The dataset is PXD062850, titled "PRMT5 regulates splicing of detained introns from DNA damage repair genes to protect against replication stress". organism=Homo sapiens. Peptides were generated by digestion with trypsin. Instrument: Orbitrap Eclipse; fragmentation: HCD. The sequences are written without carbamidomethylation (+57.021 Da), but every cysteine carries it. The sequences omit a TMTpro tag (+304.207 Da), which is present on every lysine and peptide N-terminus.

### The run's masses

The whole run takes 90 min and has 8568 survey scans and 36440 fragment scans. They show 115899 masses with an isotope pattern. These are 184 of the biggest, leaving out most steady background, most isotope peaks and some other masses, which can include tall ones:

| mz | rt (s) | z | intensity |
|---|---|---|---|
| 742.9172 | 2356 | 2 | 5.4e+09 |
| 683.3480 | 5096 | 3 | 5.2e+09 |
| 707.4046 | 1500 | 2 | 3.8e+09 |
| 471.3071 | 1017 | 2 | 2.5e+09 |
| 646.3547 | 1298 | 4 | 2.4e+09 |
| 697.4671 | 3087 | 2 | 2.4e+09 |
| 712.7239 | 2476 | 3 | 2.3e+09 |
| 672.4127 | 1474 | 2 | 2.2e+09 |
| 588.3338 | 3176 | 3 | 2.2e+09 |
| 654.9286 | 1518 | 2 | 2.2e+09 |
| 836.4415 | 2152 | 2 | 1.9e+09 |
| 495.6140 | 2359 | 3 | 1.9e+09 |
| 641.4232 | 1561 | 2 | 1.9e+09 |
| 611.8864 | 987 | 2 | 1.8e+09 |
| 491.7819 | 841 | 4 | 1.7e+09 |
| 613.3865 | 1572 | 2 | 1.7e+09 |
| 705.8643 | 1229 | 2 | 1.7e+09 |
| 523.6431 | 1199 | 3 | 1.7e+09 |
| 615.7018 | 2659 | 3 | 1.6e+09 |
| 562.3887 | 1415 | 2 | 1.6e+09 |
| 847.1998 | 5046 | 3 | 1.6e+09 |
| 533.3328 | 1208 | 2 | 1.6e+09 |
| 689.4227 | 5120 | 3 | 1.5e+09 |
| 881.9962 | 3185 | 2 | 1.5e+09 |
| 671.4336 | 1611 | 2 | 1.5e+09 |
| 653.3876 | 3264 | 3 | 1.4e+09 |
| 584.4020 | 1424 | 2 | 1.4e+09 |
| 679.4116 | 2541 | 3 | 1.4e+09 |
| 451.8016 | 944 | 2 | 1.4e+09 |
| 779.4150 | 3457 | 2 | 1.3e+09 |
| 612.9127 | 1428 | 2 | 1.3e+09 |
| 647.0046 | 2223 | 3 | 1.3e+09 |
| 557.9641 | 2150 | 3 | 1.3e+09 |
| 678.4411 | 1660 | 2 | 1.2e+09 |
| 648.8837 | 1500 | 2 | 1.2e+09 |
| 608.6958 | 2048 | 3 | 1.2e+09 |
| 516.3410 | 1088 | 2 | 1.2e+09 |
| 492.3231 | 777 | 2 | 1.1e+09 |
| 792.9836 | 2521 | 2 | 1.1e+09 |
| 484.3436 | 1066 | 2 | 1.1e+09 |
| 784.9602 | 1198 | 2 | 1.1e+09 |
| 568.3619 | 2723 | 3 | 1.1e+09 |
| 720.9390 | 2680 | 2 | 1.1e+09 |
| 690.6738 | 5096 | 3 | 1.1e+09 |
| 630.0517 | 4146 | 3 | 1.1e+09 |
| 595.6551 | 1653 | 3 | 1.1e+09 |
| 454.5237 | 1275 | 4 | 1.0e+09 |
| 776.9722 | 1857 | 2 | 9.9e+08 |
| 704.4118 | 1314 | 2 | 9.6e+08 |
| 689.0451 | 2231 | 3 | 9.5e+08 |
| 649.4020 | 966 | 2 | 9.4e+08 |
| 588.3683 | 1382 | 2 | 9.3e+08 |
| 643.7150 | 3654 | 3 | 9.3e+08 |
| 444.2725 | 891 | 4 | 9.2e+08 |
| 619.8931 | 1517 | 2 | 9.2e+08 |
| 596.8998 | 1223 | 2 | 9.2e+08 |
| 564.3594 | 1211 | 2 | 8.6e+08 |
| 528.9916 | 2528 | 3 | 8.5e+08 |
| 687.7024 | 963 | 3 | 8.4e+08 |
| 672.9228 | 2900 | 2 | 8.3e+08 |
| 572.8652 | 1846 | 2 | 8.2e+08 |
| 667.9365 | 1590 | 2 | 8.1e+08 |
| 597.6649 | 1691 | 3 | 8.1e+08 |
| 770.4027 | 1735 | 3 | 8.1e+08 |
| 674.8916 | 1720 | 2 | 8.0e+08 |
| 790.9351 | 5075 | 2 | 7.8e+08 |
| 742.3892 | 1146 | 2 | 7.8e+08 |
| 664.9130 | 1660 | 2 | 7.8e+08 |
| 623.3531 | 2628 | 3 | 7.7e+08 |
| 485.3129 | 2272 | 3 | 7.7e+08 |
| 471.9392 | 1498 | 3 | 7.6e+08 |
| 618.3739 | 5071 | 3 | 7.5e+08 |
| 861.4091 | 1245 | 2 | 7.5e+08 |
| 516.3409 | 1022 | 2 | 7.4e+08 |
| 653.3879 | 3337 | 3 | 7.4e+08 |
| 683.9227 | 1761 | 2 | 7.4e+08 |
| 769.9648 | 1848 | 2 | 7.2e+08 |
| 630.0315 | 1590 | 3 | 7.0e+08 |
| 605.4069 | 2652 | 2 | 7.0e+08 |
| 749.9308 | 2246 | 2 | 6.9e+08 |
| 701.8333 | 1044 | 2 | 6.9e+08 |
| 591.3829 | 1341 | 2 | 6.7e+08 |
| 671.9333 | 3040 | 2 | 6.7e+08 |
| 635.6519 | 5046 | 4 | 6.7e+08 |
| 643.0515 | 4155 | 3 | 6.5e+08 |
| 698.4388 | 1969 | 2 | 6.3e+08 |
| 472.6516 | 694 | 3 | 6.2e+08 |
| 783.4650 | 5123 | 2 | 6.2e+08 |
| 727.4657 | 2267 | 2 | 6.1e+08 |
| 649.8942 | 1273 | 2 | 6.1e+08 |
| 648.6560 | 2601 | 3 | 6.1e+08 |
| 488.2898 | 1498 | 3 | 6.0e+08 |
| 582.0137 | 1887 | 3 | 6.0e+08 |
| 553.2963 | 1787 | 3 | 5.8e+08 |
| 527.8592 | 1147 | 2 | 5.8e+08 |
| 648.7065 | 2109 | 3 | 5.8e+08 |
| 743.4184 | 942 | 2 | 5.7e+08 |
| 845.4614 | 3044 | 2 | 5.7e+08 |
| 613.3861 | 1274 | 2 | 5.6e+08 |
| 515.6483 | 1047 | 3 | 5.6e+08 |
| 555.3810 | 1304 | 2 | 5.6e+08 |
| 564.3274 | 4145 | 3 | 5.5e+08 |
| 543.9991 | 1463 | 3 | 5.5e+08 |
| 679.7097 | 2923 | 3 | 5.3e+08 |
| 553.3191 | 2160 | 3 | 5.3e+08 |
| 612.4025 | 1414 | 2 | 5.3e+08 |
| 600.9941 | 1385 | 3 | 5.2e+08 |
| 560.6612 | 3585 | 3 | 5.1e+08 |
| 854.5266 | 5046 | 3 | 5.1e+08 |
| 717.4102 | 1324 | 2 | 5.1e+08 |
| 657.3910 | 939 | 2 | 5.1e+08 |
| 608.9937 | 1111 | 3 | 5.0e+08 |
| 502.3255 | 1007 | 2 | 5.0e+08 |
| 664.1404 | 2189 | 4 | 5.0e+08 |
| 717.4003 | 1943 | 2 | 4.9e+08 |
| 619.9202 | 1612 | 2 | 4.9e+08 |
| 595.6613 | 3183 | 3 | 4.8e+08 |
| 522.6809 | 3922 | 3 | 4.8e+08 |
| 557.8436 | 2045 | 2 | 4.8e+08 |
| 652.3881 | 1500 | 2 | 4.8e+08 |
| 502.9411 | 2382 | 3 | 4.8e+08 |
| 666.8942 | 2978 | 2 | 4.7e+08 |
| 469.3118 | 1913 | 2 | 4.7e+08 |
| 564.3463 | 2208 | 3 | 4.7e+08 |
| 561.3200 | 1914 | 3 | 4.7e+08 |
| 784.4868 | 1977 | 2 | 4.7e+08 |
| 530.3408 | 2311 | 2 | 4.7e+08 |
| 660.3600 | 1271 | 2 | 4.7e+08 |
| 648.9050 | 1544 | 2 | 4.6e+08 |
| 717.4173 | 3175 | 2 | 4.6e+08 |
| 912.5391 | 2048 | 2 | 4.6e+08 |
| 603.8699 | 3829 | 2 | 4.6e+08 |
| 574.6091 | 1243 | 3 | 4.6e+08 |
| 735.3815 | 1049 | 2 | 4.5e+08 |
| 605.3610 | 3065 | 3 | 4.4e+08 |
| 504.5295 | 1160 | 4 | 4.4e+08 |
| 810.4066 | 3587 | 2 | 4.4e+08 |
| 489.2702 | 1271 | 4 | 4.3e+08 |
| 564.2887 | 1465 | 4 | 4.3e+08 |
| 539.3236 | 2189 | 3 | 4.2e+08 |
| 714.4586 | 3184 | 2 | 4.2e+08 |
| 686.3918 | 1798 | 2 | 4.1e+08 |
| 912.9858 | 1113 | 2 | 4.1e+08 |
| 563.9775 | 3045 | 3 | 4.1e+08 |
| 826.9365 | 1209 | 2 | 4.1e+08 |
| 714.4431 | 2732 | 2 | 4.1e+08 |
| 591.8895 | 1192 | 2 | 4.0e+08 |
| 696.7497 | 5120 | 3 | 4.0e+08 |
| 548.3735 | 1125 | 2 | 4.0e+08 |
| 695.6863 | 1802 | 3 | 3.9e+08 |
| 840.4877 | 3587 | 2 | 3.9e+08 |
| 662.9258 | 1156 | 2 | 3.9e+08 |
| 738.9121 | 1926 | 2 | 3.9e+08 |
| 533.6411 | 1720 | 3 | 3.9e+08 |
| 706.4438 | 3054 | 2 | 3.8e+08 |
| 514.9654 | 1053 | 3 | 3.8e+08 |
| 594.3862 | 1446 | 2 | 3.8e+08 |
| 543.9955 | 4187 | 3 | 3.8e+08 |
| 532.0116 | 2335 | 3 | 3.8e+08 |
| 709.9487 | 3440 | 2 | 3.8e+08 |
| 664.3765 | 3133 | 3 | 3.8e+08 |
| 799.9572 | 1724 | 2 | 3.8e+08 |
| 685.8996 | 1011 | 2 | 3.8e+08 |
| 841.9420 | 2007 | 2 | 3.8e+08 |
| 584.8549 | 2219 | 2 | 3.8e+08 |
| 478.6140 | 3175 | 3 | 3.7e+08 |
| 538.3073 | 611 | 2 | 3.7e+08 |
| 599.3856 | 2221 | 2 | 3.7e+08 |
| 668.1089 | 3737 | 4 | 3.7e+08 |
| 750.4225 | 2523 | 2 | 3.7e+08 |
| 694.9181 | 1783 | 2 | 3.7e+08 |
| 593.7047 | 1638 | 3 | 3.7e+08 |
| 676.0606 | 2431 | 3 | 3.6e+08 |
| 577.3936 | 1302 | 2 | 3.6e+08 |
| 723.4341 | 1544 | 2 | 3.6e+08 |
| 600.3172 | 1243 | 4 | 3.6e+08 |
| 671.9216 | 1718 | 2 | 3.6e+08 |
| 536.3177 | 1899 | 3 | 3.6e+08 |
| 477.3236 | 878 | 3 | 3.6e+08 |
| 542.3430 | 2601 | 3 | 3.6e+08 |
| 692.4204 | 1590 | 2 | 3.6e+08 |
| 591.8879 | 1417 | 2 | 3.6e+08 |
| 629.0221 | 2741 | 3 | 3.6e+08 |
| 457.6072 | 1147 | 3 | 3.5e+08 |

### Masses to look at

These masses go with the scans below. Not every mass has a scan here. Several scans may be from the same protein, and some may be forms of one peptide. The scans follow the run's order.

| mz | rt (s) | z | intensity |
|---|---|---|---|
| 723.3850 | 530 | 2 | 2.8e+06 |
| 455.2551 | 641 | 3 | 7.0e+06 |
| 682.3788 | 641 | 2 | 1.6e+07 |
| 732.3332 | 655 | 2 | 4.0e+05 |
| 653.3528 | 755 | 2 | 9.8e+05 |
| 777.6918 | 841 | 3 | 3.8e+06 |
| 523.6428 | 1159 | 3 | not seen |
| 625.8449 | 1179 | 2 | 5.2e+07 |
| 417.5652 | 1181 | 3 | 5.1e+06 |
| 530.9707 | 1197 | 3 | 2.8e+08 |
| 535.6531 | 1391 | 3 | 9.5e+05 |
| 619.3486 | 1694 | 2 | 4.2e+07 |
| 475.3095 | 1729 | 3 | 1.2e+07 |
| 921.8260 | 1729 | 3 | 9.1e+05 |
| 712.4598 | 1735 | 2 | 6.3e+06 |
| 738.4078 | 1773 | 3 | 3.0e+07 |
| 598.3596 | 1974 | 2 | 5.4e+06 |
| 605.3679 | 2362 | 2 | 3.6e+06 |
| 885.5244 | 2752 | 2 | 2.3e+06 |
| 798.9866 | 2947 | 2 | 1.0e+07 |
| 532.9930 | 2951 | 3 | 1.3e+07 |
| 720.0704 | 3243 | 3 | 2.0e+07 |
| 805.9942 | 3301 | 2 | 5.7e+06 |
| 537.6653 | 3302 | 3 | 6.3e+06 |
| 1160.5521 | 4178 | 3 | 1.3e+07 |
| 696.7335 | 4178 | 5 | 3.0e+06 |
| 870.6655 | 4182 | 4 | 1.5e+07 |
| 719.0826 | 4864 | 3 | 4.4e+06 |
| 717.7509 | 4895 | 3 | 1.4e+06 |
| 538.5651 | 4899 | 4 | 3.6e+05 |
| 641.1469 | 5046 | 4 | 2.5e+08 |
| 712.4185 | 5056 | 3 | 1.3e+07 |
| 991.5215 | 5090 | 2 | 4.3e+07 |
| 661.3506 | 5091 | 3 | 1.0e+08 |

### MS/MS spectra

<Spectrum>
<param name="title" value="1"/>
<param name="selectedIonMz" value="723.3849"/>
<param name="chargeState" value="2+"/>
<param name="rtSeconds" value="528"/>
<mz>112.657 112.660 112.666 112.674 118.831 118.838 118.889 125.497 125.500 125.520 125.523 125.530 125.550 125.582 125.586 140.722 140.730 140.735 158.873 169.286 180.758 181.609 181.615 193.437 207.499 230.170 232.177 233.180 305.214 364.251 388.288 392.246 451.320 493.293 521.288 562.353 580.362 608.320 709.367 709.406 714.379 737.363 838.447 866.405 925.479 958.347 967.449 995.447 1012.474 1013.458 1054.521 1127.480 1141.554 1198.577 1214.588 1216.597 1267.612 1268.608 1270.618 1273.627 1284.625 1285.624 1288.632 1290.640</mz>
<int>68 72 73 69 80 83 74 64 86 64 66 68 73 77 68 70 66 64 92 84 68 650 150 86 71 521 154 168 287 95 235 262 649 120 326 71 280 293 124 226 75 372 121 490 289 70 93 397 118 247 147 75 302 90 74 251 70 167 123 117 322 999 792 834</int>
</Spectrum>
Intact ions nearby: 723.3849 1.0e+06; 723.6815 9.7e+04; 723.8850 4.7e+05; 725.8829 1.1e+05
Peptide call: SESEEEK, 0.99
Source protein: Gamma-glutamyl hydrolase (GGH, Q92820)
Ions assigned: 451.320 = y1, 580.362 = y2, 709.406 = y3, 838.447 = y4, 925.479 = y5, 1054.521 = y6, 392.246 = b1, 521.288 = b2, 608.320 = b3, 737.363 = b4, 866.405 = b5, 995.447 = b6, 562.353 = y2-H2O, 364.251 = a1, 493.293 = a2, 709.367 = a4, 967.449 = a6, 714.379 = parent-H2O²⁺, 305.214 = whole tag

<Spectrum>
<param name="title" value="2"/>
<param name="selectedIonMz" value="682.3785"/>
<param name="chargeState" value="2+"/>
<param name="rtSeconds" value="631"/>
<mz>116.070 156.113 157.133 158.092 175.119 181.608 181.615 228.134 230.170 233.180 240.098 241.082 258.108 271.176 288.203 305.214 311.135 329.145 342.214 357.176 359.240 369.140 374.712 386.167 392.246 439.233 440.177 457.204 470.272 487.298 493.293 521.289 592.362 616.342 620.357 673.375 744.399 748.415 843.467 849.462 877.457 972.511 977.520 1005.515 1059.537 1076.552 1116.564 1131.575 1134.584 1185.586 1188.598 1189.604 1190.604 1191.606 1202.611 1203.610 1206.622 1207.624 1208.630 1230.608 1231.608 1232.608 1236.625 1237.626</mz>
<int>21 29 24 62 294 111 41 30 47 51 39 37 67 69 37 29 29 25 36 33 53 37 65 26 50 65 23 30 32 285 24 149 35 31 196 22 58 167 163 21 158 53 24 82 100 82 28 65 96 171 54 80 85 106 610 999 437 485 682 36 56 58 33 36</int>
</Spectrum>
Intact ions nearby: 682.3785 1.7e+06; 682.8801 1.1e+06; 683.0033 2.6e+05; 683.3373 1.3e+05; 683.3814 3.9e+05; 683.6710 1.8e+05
Peptide call: SEVQEQAIR, 0.99
Source protein: Coiled-coil domain-containing glutamate-rich protein 2 (CCER2, I3L3R5)
Ions assigned: 175.119 = y1, 288.203 = y2, 359.240 = y3, 487.298 = y4, 616.342 = y5, 744.399 = y6, 843.467 = y7, 972.511 = y8, 392.246 = b1, 521.289 = b2, 620.357 = b3, 748.415 = b4, 877.457 = b5, 1005.515 = b6, 1076.552 = b7, 158.092 = y1-NH3, 271.176 = y2-NH3, 342.214 = y3-NH3, 470.272 = y4-NH3, 493.293 = a2, 592.362 = a3, 849.462 = a5, 977.520 = a6, 673.375 = parent-H2O²⁺, 311.135 = int. EQA-H2O, 329.145 = int. EQA, 357.176 = int. EVQ, 386.167 = int. QEQ, 457.204 = int. QEQA, 305.214 = whole tag

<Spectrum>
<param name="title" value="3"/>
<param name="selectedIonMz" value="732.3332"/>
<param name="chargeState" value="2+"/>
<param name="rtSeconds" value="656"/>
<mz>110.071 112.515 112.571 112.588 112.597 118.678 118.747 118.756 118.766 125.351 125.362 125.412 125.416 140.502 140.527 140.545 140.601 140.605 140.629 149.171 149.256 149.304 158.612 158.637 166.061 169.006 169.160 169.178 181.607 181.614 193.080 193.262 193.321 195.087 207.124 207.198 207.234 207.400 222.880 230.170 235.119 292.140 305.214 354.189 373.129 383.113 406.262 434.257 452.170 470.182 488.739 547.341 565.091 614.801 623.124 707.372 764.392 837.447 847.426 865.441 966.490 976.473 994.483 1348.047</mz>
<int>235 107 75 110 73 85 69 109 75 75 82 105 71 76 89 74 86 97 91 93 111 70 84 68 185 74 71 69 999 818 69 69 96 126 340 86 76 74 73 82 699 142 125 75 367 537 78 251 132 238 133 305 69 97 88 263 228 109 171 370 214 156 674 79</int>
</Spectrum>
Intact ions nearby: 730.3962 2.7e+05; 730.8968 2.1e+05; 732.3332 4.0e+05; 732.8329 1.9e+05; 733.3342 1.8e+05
Peptide call: ELCGTEPHGC, 0.99
Source protein: Coiled-coil domain-containing glutamate-rich protein 2 (CCER2, I3L3R5)
Ions assigned: 373.129 = y3, 470.182 = y4, 434.257 = b1, 547.341 = b2, 707.372 = b3, 764.392 = b4, 865.441 = b5, 994.483 = b6, 614.801 = b8²⁺, 452.170 = y4-H2O, 847.426 = b5-H2O, 976.473 = b6-H2O, 406.262 = a1, 837.447 = a5, 966.490 = a6, 292.140 = int. PHG, 110.071 = Imm-H, 305.214 = whole tag

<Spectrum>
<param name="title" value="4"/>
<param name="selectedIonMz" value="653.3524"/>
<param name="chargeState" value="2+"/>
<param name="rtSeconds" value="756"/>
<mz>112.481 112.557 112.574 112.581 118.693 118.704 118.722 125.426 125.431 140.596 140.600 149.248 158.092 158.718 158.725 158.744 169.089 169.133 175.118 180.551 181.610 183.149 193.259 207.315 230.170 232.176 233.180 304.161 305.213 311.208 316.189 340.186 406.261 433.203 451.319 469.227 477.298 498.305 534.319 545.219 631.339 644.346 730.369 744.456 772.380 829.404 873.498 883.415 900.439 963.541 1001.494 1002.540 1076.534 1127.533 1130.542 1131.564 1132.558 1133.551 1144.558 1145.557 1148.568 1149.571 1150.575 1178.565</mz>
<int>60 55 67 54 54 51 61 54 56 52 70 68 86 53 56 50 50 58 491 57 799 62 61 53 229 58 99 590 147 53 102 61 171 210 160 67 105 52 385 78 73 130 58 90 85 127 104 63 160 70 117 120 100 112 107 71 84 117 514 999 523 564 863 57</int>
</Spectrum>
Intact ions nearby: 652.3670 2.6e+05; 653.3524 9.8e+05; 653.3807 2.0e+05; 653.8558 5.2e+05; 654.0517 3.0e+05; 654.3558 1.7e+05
Peptide call: TAGPLEEER, 0.99
Source protein: Biliverdin reductase A (BLVRA, P53004)
Ions assigned: 175.118 = y1, 304.161 = y2, 433.203 = y3, 772.380 = y6, 829.404 = y7, 900.439 = y8, 406.261 = b1, 477.298 = b2, 534.319 = b3, 744.456 = b5, 873.498 = b6, 1002.540 = b7, 158.092 = y1-NH3, 545.219 = y4-NH3, 883.415 = y8-NH3, 644.346 = parent-H2O²⁺, 340.186 = int. PLE, 469.227 = int. PLEE, 305.213 = whole tag

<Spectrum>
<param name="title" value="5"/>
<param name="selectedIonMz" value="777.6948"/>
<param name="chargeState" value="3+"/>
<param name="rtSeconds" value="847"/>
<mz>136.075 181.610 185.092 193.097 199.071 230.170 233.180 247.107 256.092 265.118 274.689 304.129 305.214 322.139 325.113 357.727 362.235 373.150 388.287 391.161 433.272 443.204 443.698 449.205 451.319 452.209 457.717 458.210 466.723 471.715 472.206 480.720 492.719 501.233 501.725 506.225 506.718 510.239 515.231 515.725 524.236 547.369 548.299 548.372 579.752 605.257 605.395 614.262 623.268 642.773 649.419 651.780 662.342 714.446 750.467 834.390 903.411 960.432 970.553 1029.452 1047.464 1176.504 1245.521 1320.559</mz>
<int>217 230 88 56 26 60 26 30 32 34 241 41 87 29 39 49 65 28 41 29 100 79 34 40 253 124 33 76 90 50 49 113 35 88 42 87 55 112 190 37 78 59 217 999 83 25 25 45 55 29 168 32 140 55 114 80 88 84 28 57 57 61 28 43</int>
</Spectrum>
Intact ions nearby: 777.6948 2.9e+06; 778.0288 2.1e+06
Peptide call: not identified

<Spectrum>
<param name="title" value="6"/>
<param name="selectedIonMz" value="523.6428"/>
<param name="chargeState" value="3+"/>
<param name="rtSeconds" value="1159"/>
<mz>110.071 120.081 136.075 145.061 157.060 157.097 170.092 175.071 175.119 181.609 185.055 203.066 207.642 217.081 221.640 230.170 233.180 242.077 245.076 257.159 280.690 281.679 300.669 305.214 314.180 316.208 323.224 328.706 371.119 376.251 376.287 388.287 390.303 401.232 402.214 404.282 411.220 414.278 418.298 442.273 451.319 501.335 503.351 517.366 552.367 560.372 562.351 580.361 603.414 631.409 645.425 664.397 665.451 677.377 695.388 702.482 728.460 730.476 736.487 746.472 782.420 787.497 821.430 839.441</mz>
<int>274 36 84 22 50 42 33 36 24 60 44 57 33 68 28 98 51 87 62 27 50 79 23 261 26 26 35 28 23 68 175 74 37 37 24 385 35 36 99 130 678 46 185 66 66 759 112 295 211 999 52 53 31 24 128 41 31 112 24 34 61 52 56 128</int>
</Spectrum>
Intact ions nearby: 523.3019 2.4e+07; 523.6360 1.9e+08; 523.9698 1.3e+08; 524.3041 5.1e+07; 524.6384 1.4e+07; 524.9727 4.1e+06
Peptide call: VVGAVGSDEK, 0.99
Source protein: Prostaglandin reductase 1 (PTGR1, Q14914)
Ions assigned: 451.319 = y1, 580.361 = y2, 695.388 = y3, 782.420 = y4, 839.441 = y5, 404.282 = b1, 503.351 = b2, 560.372 = b3, 631.409 = b4, 730.476 = b5, 787.497 = b6, 562.351 = y2-H2O, 281.679 = y2-H2O²⁺, 677.377 = y3-H2O, 821.430 = y5-H2O, 411.220 = y5-H2O²⁺, 376.287 = a1, 603.414 = a4, 702.482 = a5, 145.061 = int. GS, 157.097 = int. VG, 175.071 = int. SD-CO, 185.055 = int. SD-H2O, 203.066 = int. SD, 217.081 = int. DE-CO, 245.076 = int. DE, 305.214 = whole tag

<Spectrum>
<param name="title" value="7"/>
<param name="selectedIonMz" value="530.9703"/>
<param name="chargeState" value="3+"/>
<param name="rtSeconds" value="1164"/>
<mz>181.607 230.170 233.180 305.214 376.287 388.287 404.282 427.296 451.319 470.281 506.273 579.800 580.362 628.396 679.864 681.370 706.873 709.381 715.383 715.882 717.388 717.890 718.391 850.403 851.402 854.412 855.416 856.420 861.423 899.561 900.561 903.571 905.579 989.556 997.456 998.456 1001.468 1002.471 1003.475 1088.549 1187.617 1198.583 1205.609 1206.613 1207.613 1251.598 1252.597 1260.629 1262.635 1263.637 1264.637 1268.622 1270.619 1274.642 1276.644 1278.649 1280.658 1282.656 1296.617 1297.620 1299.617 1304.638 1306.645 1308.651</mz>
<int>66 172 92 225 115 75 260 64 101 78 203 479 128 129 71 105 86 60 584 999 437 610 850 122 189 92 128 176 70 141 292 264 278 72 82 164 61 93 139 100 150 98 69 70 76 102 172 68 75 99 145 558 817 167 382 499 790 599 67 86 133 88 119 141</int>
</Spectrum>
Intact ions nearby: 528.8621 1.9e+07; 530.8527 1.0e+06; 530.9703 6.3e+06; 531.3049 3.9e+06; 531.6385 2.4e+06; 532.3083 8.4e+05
Peptide call: VVGAVGSDEK plus a sodium ion in place of a proton (+21.982 Da), site not determined, 0.40; another sequence or form, 0.60
Source protein: Prostaglandin reductase 1 (PTGR1, Q14914), if the peptide is right
Ions assigned: 451.319 = y1, 580.362 = y2, 861.423 = y5, 1088.549 = y8, 1187.617 = y9, 404.282 = b1, 376.287 = a1, 305.214 = whole tag

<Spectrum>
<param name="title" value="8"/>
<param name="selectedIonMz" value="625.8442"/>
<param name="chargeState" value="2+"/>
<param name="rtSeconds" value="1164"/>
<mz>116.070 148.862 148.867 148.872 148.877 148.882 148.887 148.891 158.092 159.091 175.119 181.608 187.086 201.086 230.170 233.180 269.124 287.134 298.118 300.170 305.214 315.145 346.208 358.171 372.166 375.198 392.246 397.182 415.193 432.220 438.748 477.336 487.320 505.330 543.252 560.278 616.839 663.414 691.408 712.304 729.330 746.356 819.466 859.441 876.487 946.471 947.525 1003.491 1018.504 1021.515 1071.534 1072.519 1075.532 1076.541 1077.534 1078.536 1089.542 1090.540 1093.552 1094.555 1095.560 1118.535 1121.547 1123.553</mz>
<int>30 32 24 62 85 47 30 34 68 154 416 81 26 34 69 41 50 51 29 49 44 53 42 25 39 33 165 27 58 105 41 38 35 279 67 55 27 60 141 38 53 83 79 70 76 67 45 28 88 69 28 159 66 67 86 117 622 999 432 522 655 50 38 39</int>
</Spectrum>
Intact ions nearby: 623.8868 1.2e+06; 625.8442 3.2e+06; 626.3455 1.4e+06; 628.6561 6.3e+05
Peptide call: SLWQGAER, 0.99
Source protein: Coiled-coil domain-containing glutamate-rich protein 2 (CCER2, I3L3R5)
Ions assigned: 175.119 = y1, 375.198 = y3, 432.220 = y4, 560.278 = y5, 746.356 = y6, 859.441 = y7, 392.246 = b1, 505.330 = b2, 691.408 = b3, 819.466 = b4, 876.487 = b5, 947.525 = b6, 158.092 = y1-NH3, 287.134 = y2-NH3, 358.171 = y3-NH3, 415.193 = y4-NH3, 543.252 = y5-NH3, 729.330 = y6-NH3, 487.320 = b2-H2O, 477.336 = a2, 663.414 = a3, 616.839 = parent-H2O²⁺, 372.166 = int. WQG, 159.091 = Imm-W, 305.214 = whole tag

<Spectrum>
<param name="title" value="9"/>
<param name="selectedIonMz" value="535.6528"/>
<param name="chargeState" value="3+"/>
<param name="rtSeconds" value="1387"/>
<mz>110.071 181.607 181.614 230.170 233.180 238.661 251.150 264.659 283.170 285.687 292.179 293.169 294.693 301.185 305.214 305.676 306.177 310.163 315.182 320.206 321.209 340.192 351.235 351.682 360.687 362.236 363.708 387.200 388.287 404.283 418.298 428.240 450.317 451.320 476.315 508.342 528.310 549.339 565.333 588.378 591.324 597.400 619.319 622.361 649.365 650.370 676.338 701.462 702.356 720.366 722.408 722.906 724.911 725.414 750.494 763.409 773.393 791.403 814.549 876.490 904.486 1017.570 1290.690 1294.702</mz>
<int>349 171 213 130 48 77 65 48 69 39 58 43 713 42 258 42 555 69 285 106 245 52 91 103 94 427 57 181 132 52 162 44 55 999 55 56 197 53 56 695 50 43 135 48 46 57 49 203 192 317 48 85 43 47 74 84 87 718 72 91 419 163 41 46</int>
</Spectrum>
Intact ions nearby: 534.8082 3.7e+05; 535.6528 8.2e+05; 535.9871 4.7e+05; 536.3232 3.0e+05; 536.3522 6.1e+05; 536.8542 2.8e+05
Peptide call: GPCTALLHK, 0.99
Source protein: Coiled-coil domain-containing glutamate-rich protein 2 (CCER2, I3L3R5)
Ions assigned: 451.320 = y1, 588.378 = y2, 294.693 = y2²⁺, 701.462 = y3, 351.235 = y3²⁺, 814.549 = y4, 622.361 = y8²⁺, 362.236 = b1, 619.319 = b3, 720.366 = b4, 791.403 = b5, 904.486 = b6, 1017.570 = b7, 702.356 = b4-H2O, 773.393 = b5-H2O, 591.324 = a3, 763.409 = a5, 876.490 = a6, 251.150 = int. LH, 110.071 = Imm-H, 305.214 = whole tag

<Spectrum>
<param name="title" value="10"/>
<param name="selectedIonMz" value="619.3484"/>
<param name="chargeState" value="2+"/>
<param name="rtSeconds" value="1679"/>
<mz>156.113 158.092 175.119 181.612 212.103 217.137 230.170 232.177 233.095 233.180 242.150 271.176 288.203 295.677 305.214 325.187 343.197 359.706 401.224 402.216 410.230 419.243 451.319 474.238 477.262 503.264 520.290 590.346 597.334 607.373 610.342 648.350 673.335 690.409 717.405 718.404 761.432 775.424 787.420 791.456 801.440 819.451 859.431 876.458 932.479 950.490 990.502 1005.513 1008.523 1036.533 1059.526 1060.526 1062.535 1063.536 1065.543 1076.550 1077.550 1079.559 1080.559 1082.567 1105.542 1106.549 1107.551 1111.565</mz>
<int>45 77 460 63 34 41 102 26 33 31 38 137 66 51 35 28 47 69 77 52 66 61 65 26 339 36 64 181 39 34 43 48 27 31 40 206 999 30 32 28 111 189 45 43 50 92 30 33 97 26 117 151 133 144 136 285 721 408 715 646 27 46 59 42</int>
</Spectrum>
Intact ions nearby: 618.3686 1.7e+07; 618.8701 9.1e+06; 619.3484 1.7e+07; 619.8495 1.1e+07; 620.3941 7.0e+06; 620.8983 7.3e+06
Peptide call: GDLQTMLR, 0.99
Source protein: SUN domain-containing protein 1 (SUN1, O94901)
Ions assigned: 175.119 = y1, 288.203 = y2, 419.243 = y3, 520.290 = y4, 648.350 = y5, 761.432 = y6, 876.458 = y7, 477.262 = b2, 590.346 = b3, 718.404 = b4, 819.451 = b5, 950.490 = b6, 158.092 = y1-NH3, 271.176 = y2-NH3, 402.216 = y3-NH3, 503.264 = y4-NH3, 859.431 = y7-NH3, 801.440 = b5-H2O, 932.479 = b6-H2O, 690.409 = a4, 791.456 = a5, 610.342 = parent-H2O²⁺, 325.187 = int. LQT-H2O, 343.197 = int. LQT, 474.238 = int. LQTM, 305.214 = whole tag

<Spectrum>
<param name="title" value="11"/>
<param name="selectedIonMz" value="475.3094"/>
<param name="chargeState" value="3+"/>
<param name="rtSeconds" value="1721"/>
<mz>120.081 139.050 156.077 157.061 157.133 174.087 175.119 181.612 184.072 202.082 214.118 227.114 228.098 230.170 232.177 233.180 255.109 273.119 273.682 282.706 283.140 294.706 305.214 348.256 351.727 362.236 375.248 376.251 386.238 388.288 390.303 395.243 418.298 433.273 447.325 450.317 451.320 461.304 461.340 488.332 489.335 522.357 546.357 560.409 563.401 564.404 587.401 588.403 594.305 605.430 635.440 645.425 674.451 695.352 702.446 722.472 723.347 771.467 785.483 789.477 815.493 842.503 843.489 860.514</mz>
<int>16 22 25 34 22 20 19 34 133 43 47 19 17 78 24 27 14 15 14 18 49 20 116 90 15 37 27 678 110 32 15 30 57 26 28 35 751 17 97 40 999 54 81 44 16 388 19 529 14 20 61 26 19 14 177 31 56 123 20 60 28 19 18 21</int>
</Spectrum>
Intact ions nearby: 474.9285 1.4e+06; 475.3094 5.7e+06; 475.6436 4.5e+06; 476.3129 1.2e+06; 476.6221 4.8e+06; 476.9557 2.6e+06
Peptide call: AIVNSALK, 0.99
Source protein: SUN domain-containing protein 1 (SUN1, O94901)
Ions assigned: 451.320 = y1, 564.404 = y2, 282.706 = y2²⁺, 635.440 = y3, 722.472 = y4, 376.251 = b1, 489.335 = b2, 588.403 = b3, 702.446 = b4, 789.477 = b5, 860.514 = b6, 771.467 = b5-H2O, 842.503 = b6-H2O, 843.489 = b6-NH3, 348.256 = a1, 461.340 = a2, 560.409 = a3, 674.451 = a4, 174.087 = int. NS-CO, 184.072 = int. NS-H2O, 202.082 = int. NS, 214.118 = int. VN, 255.109 = int. NSA-H2O, 273.119 = int. NSA, 305.214 = whole tag

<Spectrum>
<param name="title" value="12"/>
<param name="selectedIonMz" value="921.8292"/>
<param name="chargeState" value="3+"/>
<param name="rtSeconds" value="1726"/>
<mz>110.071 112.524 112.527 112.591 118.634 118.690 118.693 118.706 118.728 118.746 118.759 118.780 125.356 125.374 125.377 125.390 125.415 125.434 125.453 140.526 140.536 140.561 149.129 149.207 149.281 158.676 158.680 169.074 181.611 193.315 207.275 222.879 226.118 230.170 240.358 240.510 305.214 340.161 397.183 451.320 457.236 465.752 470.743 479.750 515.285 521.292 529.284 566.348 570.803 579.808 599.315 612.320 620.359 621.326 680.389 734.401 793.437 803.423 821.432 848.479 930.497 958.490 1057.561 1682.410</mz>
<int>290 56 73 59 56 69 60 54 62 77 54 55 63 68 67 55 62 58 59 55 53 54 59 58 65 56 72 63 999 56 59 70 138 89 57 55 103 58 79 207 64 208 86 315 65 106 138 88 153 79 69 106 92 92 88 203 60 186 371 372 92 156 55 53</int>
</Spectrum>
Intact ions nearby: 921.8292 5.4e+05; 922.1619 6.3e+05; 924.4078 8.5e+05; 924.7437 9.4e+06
Peptide call: ESVNSHVTTLGPQNFPANDK, 0.90
Source protein: DnaJ homolog subfamily C member 10 (DNAJC10, Q8IXB1)
Ions assigned: 451.320 = y1, 566.348 = y2, 680.389 = y3, 848.479 = y5, 521.292 = b2, 620.359 = b3, 734.401 = b4, 821.432 = b5, 958.490 = b6, 479.750 = b6²⁺, 1057.561 = b7, 529.284 = b7²⁺, 579.808 = b8²⁺, 470.743 = b6-H2O²⁺, 570.803 = b8-H2O²⁺, 621.326 = b9-H2O²⁺, 793.437 = a5, 930.497 = a6, 226.118 = int. PQ, 340.161 = int. PQN, 397.183 = int. GPQN, 110.071 = Imm-H, 305.214 = whole tag

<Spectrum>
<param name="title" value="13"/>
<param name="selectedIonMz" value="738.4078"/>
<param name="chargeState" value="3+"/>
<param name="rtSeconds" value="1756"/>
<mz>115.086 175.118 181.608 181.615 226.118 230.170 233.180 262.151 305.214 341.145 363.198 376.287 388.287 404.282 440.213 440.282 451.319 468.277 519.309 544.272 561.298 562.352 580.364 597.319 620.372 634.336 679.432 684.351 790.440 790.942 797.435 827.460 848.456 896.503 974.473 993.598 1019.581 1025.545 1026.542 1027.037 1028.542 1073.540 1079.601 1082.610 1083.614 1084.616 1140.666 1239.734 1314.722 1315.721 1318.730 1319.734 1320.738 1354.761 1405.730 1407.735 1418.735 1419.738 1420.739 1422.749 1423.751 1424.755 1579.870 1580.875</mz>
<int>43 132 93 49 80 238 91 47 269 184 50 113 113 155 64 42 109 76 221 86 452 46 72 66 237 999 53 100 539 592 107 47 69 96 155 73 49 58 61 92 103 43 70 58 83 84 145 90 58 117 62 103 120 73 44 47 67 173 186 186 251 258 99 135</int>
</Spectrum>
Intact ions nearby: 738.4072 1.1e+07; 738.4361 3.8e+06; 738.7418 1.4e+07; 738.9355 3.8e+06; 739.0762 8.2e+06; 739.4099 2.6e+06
Peptide call: VDDPQDVFKPTTSR, 0.99
Source protein: SUN domain-containing protein 1 (SUN1, O94901)
Ions assigned: 175.118 = y1, 262.151 = y2, 363.198 = y3, 561.298 = y5, 993.598 = y6, 1140.666 = y7, 1239.734 = y8, 620.372 = y8²⁺, 1354.761 = y9, 1579.870 = y11, 790.440 = y11²⁺, 404.282 = b1, 519.309 = b2, 634.336 = b3, 974.473 = b6, 1073.540 = b7, 544.272 = y5-NH3, 376.287 = a1, 226.118 = int. PQ, 341.145 = int. DPQ, 440.213 = int. PQDV, 1019.581 = int. PQDVFK, 305.214 = whole tag, 790.942 = y11²⁺ iso1, 1580.875 = y11 iso1

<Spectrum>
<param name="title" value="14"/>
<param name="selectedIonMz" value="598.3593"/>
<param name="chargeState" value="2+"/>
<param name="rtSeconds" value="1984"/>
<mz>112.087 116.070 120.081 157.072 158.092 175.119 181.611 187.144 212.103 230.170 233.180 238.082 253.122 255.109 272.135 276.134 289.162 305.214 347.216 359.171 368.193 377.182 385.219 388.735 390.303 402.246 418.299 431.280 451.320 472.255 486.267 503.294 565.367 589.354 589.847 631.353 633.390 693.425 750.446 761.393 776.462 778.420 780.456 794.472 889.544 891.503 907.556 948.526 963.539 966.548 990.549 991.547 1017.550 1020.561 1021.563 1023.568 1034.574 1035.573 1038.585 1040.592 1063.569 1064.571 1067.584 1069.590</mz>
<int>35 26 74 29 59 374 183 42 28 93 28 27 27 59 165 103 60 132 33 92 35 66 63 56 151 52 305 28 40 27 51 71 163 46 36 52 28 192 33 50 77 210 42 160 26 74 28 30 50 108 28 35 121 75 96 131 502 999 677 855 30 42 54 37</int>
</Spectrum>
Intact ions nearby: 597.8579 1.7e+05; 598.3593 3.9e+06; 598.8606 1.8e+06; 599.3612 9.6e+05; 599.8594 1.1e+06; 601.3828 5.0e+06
Peptide call: IFQTLNR, 0.99
Source protein: Ubiquitin-associated domain-containing protein 1 (UBAC1, Q9BSL1)
Ions assigned: 175.119 = y1, 289.162 = y2, 402.246 = y3, 503.294 = y4, 631.353 = y5, 778.420 = y6, 418.299 = b1, 565.367 = b2, 693.425 = b3, 794.472 = b4, 907.556 = b5, 158.092 = y1-NH3, 272.135 = y2-NH3, 385.219 = y3-NH3, 486.267 = y4-NH3, 761.393 = y6-NH3, 776.462 = b4-H2O, 889.544 = b5-H2O, 390.303 = a1, 589.354 = parent-H2O²⁺, 589.847 = parent-NH3²⁺, 359.171 = int. FQT-H2O, 377.182 = int. FQT, 112.087 = Imm-R-NH3, 120.081 = Imm-F, 305.214 = whole tag

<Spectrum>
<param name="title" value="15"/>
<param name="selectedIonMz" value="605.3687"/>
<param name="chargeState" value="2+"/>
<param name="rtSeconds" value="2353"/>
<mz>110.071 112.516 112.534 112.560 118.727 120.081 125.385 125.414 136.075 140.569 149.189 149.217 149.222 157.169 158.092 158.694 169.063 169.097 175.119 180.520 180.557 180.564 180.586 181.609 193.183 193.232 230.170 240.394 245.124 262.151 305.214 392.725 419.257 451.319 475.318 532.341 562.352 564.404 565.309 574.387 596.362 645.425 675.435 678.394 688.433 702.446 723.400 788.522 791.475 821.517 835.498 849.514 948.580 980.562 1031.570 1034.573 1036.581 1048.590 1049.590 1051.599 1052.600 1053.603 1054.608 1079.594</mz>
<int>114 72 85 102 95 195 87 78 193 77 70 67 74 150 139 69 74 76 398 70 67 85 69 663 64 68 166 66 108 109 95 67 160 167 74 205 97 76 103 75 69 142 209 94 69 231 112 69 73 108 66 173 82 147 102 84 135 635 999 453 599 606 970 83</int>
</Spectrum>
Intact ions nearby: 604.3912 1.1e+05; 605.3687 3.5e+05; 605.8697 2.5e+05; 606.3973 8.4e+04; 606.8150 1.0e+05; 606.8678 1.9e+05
Peptide call: NLIGFVSR, 0.99
Source protein: Biliverdin reductase A (BLVRA, P53004)
Ions assigned: 175.119 = y1, 262.151 = y2, 565.309 = y5, 678.394 = y6, 791.475 = y7, 419.257 = b1, 532.341 = b2, 645.425 = b3, 702.446 = b4, 849.514 = b5, 948.580 = b6, 158.092 = y1-NH3, 245.124 = y2-NH3, 821.517 = a5, 596.362 = parent-H2O²⁺, 120.081 = Imm-F, 305.214 = whole tag

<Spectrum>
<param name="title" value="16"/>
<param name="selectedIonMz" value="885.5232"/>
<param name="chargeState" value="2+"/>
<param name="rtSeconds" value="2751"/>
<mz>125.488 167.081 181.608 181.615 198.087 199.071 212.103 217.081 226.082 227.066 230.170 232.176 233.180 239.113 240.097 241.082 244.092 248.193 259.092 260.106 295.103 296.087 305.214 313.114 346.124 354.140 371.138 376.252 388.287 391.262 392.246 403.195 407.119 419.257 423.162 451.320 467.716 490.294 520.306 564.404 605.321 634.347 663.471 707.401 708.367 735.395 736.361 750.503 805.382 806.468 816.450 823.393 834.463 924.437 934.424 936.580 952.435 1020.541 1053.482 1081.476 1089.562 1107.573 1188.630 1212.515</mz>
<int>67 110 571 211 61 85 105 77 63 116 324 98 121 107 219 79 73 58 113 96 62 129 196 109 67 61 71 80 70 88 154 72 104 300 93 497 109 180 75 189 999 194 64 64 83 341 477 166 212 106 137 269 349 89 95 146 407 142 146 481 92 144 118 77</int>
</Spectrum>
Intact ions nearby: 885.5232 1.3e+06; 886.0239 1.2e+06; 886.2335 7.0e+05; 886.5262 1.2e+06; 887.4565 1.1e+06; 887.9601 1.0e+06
Peptide call: SQNTVWSVIK, 0.99
Source protein: Mitochondrial ornithine transporter 1 (SLC25A15, Q9Y619)
Ions assigned: 451.320 = y1, 564.404 = y2, 663.471 = y3, 750.503 = y4, 936.580 = y5, 392.246 = b1, 520.306 = b2, 634.347 = b3, 735.395 = b4, 834.463 = b5, 1020.541 = b6, 1107.573 = b7, 816.450 = b5-H2O, 1089.562 = b7-H2O, 1188.630 = b8-H2O, 707.401 = a4, 806.468 = a5, 305.214 = whole tag

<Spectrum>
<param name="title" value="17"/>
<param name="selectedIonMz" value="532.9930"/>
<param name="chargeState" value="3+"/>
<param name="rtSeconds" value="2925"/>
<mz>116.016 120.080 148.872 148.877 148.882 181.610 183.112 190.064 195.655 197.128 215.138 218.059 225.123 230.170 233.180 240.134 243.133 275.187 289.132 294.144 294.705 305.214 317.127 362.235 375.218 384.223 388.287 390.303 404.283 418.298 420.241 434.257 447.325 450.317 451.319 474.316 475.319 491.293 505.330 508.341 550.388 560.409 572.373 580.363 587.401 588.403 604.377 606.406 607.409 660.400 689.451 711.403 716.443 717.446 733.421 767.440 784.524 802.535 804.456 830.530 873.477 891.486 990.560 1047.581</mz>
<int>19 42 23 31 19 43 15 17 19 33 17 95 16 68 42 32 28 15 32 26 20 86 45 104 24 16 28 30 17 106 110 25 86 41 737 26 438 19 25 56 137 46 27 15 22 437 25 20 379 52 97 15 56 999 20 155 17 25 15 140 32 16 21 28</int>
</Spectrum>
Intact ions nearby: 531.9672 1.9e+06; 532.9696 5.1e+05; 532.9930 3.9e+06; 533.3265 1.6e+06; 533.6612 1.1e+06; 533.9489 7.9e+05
Peptide call: GLLEICGVK, 0.99
Source protein: Prostaglandin reductase 1 (PTGR1, Q14914)
Ions assigned: 451.319 = y1, 550.388 = y2, 607.409 = y3, 767.440 = y4, 384.223 = y4²⁺, 362.235 = b1, 475.319 = b2, 588.403 = b3, 717.446 = b4, 830.530 = b5, 990.560 = b6, 1047.581 = b7, 447.325 = a2, 560.409 = a3, 689.451 = a4, 802.535 = a5, 190.064 = int. CG-CO, 215.138 = int. LE-CO, 218.059 = int. CG, 225.123 = int. LE-H2O, 243.133 = int. LE, 317.127 = int. CGV, 305.214 = whole tag

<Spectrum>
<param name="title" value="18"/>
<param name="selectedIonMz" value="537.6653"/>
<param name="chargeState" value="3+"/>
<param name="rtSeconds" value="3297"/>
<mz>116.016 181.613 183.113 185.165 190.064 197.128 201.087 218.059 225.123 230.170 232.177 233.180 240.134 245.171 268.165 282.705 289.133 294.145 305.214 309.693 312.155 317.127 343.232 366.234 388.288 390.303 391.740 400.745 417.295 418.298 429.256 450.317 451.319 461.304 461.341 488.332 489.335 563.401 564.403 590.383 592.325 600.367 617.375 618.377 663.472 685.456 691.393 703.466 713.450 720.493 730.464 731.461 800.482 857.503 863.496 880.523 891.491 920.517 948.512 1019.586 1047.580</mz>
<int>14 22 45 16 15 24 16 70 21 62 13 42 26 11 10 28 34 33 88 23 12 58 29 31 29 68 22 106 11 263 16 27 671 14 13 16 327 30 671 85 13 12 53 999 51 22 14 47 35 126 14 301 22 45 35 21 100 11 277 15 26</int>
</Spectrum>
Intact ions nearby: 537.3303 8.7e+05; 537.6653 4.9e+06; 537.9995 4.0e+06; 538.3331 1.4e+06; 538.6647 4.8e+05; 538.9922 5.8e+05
Peptide call: LAELCGVLK, 0.99
Source protein: Importin-4 (IPO4, Q8TEX9)
Ions assigned: 451.319 = y1, 564.403 = y2, 282.705 = y2²⁺, 663.472 = y3, 720.493 = y4, 880.523 = y5, 418.298 = b1, 489.335 = b2, 618.377 = b3, 731.461 = b4, 891.491 = b5, 948.512 = b6, 1047.580 = b7, 703.466 = y4-NH3, 863.496 = y5-NH3, 600.367 = b3-H2O, 713.450 = b4-H2O, 390.303 = a1, 461.341 = a2, 590.383 = a3, 920.517 = a6, 1019.586 = a7, 190.064 = int. CG-CO, 201.087 = int. AE, 218.059 = int. CG, 317.127 = int. CGV, 305.214 = whole tag

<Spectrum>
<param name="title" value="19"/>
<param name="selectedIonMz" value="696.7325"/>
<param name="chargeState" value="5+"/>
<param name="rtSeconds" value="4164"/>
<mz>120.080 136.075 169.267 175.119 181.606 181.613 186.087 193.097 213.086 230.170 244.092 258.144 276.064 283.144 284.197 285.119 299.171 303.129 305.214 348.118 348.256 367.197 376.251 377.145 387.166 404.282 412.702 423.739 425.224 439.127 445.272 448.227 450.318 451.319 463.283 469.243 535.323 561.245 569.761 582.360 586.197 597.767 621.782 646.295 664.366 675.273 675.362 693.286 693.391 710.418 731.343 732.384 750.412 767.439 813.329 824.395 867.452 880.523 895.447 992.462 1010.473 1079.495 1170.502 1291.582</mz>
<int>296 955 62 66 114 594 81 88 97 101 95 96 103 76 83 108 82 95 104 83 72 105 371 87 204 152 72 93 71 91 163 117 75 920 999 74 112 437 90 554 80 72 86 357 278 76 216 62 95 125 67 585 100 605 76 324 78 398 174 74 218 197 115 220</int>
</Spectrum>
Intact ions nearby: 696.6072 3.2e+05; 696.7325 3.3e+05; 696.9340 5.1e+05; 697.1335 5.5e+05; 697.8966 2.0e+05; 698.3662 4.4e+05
Peptide call: ASPDGYDCYFDNVGGEFSNTVIGQMK, 0.90
Source protein: Prostaglandin reductase 1 (PTGR1, Q14914)
Ions assigned: 451.319 = y1, 582.360 = y2, 710.418 = y3, 767.439 = y4, 880.523 = y5, 376.251 = b1, 463.283 = b2, 675.362 = b4, 732.384 = b5, 895.447 = b6, 1010.473 = b7, 1170.502 = b8, 693.391 = y3-NH3, 750.412 = y4-NH3, 445.272 = b2-H2O, 992.462 = b7-H2O, 348.256 = a1, 867.452 = a6, 186.087 = int. GQ, 213.086 = int. PD, 244.092 = int. GGE, 276.064 = int. DC, 285.119 = int. SNT-H2O, 299.171 = int. IGQ, 303.129 = int. SNT, 377.145 = int. FDN, 439.127 = int. YDC, 586.197 = int. DCYF, 120.080 = Imm-F, 136.075 = Imm-Y, 305.214 = whole tag

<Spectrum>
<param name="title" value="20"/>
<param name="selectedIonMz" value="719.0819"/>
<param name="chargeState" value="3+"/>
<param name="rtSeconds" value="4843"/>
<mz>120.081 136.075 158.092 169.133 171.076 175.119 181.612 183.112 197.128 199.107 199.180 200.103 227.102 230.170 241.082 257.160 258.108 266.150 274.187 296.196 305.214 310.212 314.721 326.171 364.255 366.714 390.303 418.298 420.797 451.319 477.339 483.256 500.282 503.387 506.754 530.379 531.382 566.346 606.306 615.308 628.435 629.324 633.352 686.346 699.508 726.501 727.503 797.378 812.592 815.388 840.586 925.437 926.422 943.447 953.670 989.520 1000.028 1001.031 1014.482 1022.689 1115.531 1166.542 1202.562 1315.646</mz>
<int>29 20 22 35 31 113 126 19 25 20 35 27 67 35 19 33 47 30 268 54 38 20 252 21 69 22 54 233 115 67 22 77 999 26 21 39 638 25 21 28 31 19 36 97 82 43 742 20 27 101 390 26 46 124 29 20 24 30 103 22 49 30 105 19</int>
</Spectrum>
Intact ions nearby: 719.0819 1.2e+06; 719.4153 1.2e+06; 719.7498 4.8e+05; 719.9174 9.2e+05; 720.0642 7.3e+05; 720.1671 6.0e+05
Peptide call: LLPVLLSTAQEADPEVR, 0.99
Source protein: Importin-4 (IPO4, Q8TEX9)
Ions assigned: 175.119 = y1, 274.187 = y2, 500.282 = y4, 615.308 = y5, 686.346 = y6, 815.388 = y7, 943.447 = y8, 1014.482 = y9, 1115.531 = y10, 1202.562 = y11, 1315.646 = y12, 418.298 = b1, 531.382 = b2, 628.435 = b3, 727.503 = b4, 840.586 = b5, 953.670 = b6, 158.092 = y1-NH3, 257.160 = y2-NH3, 483.256 = y4-NH3, 797.378 = y7-H2O, 925.437 = y8-H2O, 926.422 = y8-NH3, 1022.689 = b7-H2O, 390.303 = a1, 503.387 = a2, 699.508 = a4, 812.592 = a5, 169.133 = int. PV-CO, 197.128 = int. PV, 199.107 = int. PE-CO, 200.103 = int. AQ, 227.102 = int. PE, 258.108 = int. QE, 310.212 = int. LPV, 326.171 = int. PEV, 305.214 = whole tag

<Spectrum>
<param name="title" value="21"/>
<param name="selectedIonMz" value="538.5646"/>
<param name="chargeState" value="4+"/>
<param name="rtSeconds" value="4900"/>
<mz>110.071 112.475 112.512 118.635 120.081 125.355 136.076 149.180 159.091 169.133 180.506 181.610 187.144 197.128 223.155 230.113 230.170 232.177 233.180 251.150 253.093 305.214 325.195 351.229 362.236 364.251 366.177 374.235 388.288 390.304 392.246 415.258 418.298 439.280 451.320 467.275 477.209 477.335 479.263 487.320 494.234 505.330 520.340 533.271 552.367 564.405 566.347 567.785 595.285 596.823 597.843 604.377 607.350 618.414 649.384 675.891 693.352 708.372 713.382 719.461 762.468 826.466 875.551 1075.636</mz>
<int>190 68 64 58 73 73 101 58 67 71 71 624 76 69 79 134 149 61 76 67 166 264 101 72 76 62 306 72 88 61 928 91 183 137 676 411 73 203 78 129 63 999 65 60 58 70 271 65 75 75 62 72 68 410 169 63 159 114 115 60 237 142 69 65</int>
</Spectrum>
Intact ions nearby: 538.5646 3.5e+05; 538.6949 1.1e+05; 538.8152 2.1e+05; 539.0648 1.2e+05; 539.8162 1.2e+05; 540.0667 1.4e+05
Peptide call: SILTQIDHILM[Oxidation]DK, 0.99
Source protein: Protein AATF (AATF, Q9NY61)
Ions assigned: 451.320 = y1, 566.347 = y2, 713.382 = y3, 826.466 = y4, 392.246 = b1, 505.330 = b2, 618.414 = b3, 719.461 = b4, 1075.636 = b7, 649.384 = y3-CH4SO, 762.468 = y4-CH4SO, 875.551 = y5-CH4SO, 487.320 = b2-H2O, 597.843 = b8-H2O²⁺, 364.251 = a1, 477.335 = a2, 223.155 = int. HI-CO, 230.113 = int. TQ, 251.150 = int. HI, 253.093 = int. DH, 366.177 = int. IDH, 479.263 = int. IDHI, 494.234 = int. QIDH, 110.071 = Imm-H, 305.214 = whole tag

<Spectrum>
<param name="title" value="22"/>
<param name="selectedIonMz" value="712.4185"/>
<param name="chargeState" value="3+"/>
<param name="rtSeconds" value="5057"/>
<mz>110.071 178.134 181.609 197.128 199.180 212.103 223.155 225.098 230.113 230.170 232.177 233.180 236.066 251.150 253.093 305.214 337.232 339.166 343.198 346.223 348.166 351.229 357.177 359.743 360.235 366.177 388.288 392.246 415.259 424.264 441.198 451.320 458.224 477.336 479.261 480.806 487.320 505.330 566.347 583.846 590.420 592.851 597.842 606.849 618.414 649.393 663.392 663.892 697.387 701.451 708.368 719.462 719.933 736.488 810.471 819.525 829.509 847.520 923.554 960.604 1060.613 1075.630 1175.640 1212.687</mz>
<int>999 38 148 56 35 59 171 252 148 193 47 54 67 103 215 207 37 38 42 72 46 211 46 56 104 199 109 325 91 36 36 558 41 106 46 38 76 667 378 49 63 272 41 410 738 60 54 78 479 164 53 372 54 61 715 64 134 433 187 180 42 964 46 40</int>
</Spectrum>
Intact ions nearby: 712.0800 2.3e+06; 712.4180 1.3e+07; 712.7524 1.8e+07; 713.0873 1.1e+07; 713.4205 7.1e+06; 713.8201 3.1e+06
Relative to scan 21, the neutral mass is about 16.00 Da lighter. Shared peaks include that scan's b1, b2, b3, b4, b7, y1 and y2. Shifted by that mass: scan 21's y3 to 697.387, y4 to 810.471.
Peptide call: SILTQIDHILMDK, 0.99
Source protein: Protein AATF (AATF, Q9NY61)
Ions assigned: 451.320 = y1, 566.347 = y2, 697.387 = y3, 810.471 = y4, 923.554 = y5, 1060.613 = y6, 1175.640 = y7, 392.246 = b1, 505.330 = b2, 618.414 = b3, 719.462 = b4, 847.520 = b5, 960.604 = b6, 1075.630 = b7, 1212.687 = b8, 606.849 = b8²⁺, 663.392 = b9²⁺, 719.933 = b10²⁺, 487.320 = b2-H2O, 701.451 = b4-H2O, 829.509 = b5-H2O, 597.842 = b8-H2O²⁺, 477.336 = a2, 590.420 = a3, 819.525 = a5, 212.103 = int. TQ-H2O, 223.155 = int. HI-CO, 225.098 = int. DH-CO, 230.113 = int. TQ, 251.150 = int. HI, 253.093 = int. DH, 343.198 = int. LTQ, 357.177 = int. QID, 366.177 = int. IDH, 458.224 = int. TQID, 479.261 = int. IDHI, 110.071 = Imm-H, 305.214 = whole tag, 663.892 = b9²⁺ iso1

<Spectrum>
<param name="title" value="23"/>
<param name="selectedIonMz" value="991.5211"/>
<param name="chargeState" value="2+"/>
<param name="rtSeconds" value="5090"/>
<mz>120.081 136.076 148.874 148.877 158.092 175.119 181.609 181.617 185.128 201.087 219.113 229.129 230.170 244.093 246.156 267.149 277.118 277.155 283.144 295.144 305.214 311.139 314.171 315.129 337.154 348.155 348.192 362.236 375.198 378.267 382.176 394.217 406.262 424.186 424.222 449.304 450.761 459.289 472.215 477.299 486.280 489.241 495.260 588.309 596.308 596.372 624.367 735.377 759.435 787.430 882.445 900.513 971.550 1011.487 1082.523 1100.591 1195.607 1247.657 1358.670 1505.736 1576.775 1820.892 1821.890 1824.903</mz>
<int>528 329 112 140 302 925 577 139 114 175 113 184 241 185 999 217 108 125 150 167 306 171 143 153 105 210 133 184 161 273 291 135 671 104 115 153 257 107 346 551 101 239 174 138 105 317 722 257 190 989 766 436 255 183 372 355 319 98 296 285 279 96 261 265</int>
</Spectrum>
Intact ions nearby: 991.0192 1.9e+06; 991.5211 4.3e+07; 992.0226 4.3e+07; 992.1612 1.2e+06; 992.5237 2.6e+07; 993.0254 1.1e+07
Peptide call: TAFYLAEFFVNEAR, 0.99
Source protein: Gamma-glutamyl hydrolase (GGH, Q92820)
Ions assigned: 175.119 = y1, 246.156 = y2, 375.198 = y3, 489.241 = y4, 588.309 = y5, 735.377 = y6, 882.445 = y7, 1011.487 = y8, 1082.523 = y9, 1195.607 = y10, 1358.670 = y11, 1505.736 = y12, 1576.775 = y13, 406.262 = b1, 477.299 = b2, 624.367 = b3, 787.430 = b4, 900.513 = b5, 971.550 = b6, 1100.591 = b7, 1247.657 = b8, 158.092 = y1-NH3, 229.129 = y2-NH3, 472.215 = y4-NH3, 459.289 = b2-H2O, 378.267 = a1, 449.304 = a2, 596.372 = a3, 759.435 = a4, 185.128 = int. LA, 201.087 = int. AE, 219.113 = int. AF, 244.093 = int. NE, 267.149 = int. FF-CO, 277.118 = int. EF, 277.155 = int. YL, 283.144 = int. FY-CO, 295.144 = int. FF, 311.139 = int. FY, 314.171 = int. LAE, 315.129 = int. NEA, 348.155 = int. AEF, 348.192 = int. YLA, 382.176 = int. AFY, 424.186 = int. EFF, 424.222 = int. FYL, 495.260 = int. AFYL, 120.081 = Imm-F, 136.076 = Imm-Y, 305.214 = whole tag

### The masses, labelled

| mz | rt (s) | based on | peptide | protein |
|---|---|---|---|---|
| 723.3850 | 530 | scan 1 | SESEEEK | GGH |
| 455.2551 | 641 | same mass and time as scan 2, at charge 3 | SEVQEQAIR | CCER2 |
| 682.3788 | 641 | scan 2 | SEVQEQAIR | CCER2 |
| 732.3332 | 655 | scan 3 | ELCGTEPHGC | CCER2 |
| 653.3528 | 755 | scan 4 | TAGPLEEER | BLVRA |
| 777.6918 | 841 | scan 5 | not assigned | - |
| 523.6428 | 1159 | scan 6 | VVGAVGSDEK | PTGR1 |
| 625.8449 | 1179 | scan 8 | SLWQGAER | CCER2 |
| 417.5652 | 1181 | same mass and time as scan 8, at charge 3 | SLWQGAER | CCER2 |
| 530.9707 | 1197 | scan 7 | VVGAVGSDEK with a sodium ion in place of a proton (+21.982 Da); the site is not settled (only a guess) | PTGR1, if the peptide is right |
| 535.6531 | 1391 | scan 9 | GPCTALLHK | CCER2 |
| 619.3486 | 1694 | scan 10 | GDLQTMLR | SUN1 |
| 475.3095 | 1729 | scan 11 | AIVNSALK | SUN1 |
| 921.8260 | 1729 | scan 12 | ESVNSHVTTLGPQNFPANDK | DNAJC10 |
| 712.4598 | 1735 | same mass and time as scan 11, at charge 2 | AIVNSALK | SUN1 |
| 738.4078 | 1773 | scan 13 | VDDPQDVFKPTTSR | SUN1 |
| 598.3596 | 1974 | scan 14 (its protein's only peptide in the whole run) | IFQTLNR | UBAC1 (rests on one peptide) |
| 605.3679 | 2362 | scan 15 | NLIGFVSR | BLVRA |
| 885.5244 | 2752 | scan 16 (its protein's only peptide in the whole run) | SQNTVWSVIK | SLC25A15 (rests on one peptide) |
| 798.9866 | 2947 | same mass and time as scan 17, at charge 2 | GLLEICGVK | PTGR1 |
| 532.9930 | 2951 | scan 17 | GLLEICGVK | PTGR1 |
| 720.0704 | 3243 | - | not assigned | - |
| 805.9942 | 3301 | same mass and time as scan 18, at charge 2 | LAELCGVLK | IPO4 |
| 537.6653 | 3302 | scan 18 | LAELCGVLK | IPO4 |
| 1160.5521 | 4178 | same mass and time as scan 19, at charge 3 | ASPDGYDCYFDNVGGEFSNTVIGQMK | PTGR1 |
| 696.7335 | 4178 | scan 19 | ASPDGYDCYFDNVGGEFSNTVIGQMK | PTGR1 |
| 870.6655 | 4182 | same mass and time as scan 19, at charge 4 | ASPDGYDCYFDNVGGEFSNTVIGQMK | PTGR1 |
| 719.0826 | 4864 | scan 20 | LLPVLLSTAQEADPEVR | IPO4 |
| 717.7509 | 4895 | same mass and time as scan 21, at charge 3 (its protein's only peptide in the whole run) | SILTQIDHILM[Oxidation]DK | AATF (rests on one peptide) |
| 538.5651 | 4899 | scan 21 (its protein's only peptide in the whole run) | SILTQIDHILM[Oxidation]DK | AATF (rests on one peptide) |
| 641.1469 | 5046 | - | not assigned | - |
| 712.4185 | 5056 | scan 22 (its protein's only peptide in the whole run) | SILTQIDHILMDK | AATF (rests on one peptide) |
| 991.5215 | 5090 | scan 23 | TAFYLAEFFVNEAR | GGH |
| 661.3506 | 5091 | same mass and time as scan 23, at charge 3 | TAFYLAEFFVNEAR | GGH |

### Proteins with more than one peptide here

- Scans 1 and 23: 2 peptides of Gamma-glutamyl hydrolase (GGH, Q92820). These scans cover residues 267-280 and 288-294 of its 318 residues.
- Scans 2, 3, 8 and 9: 4 peptides of Coiled-coil domain-containing glutamate-rich protein 2 (CCER2, I3L3R5). These scans cover residues 55-73, 115-123 and 196-203 of its 266 residues.
- Scans 4 and 15: 2 peptides of Biliverdin reductase A (BLVRA, P53004). These scans cover residues 38-45 and 153-161 of its 296 residues.
- Scans 6, 17 and 19: 3 peptides of Prostaglandin reductase 1 (PTGR1, Q14914). These scans cover residues 132-140, 169-178 and 206-231 of its 329 residues. Scan 7 may belong here too.
- Scans 10, 11 and 13: 3 peptides of SUN domain-containing protein 1 (SUN1, O94901). These scans cover residues 332-345, 545-552 and 597-604 of its 785 residues.
- Scans 18 and 20: 2 peptides of Importin-4 (IPO4, Q8TEX9). These scans cover residues 793-801 and 900-916 of its 1081 residues.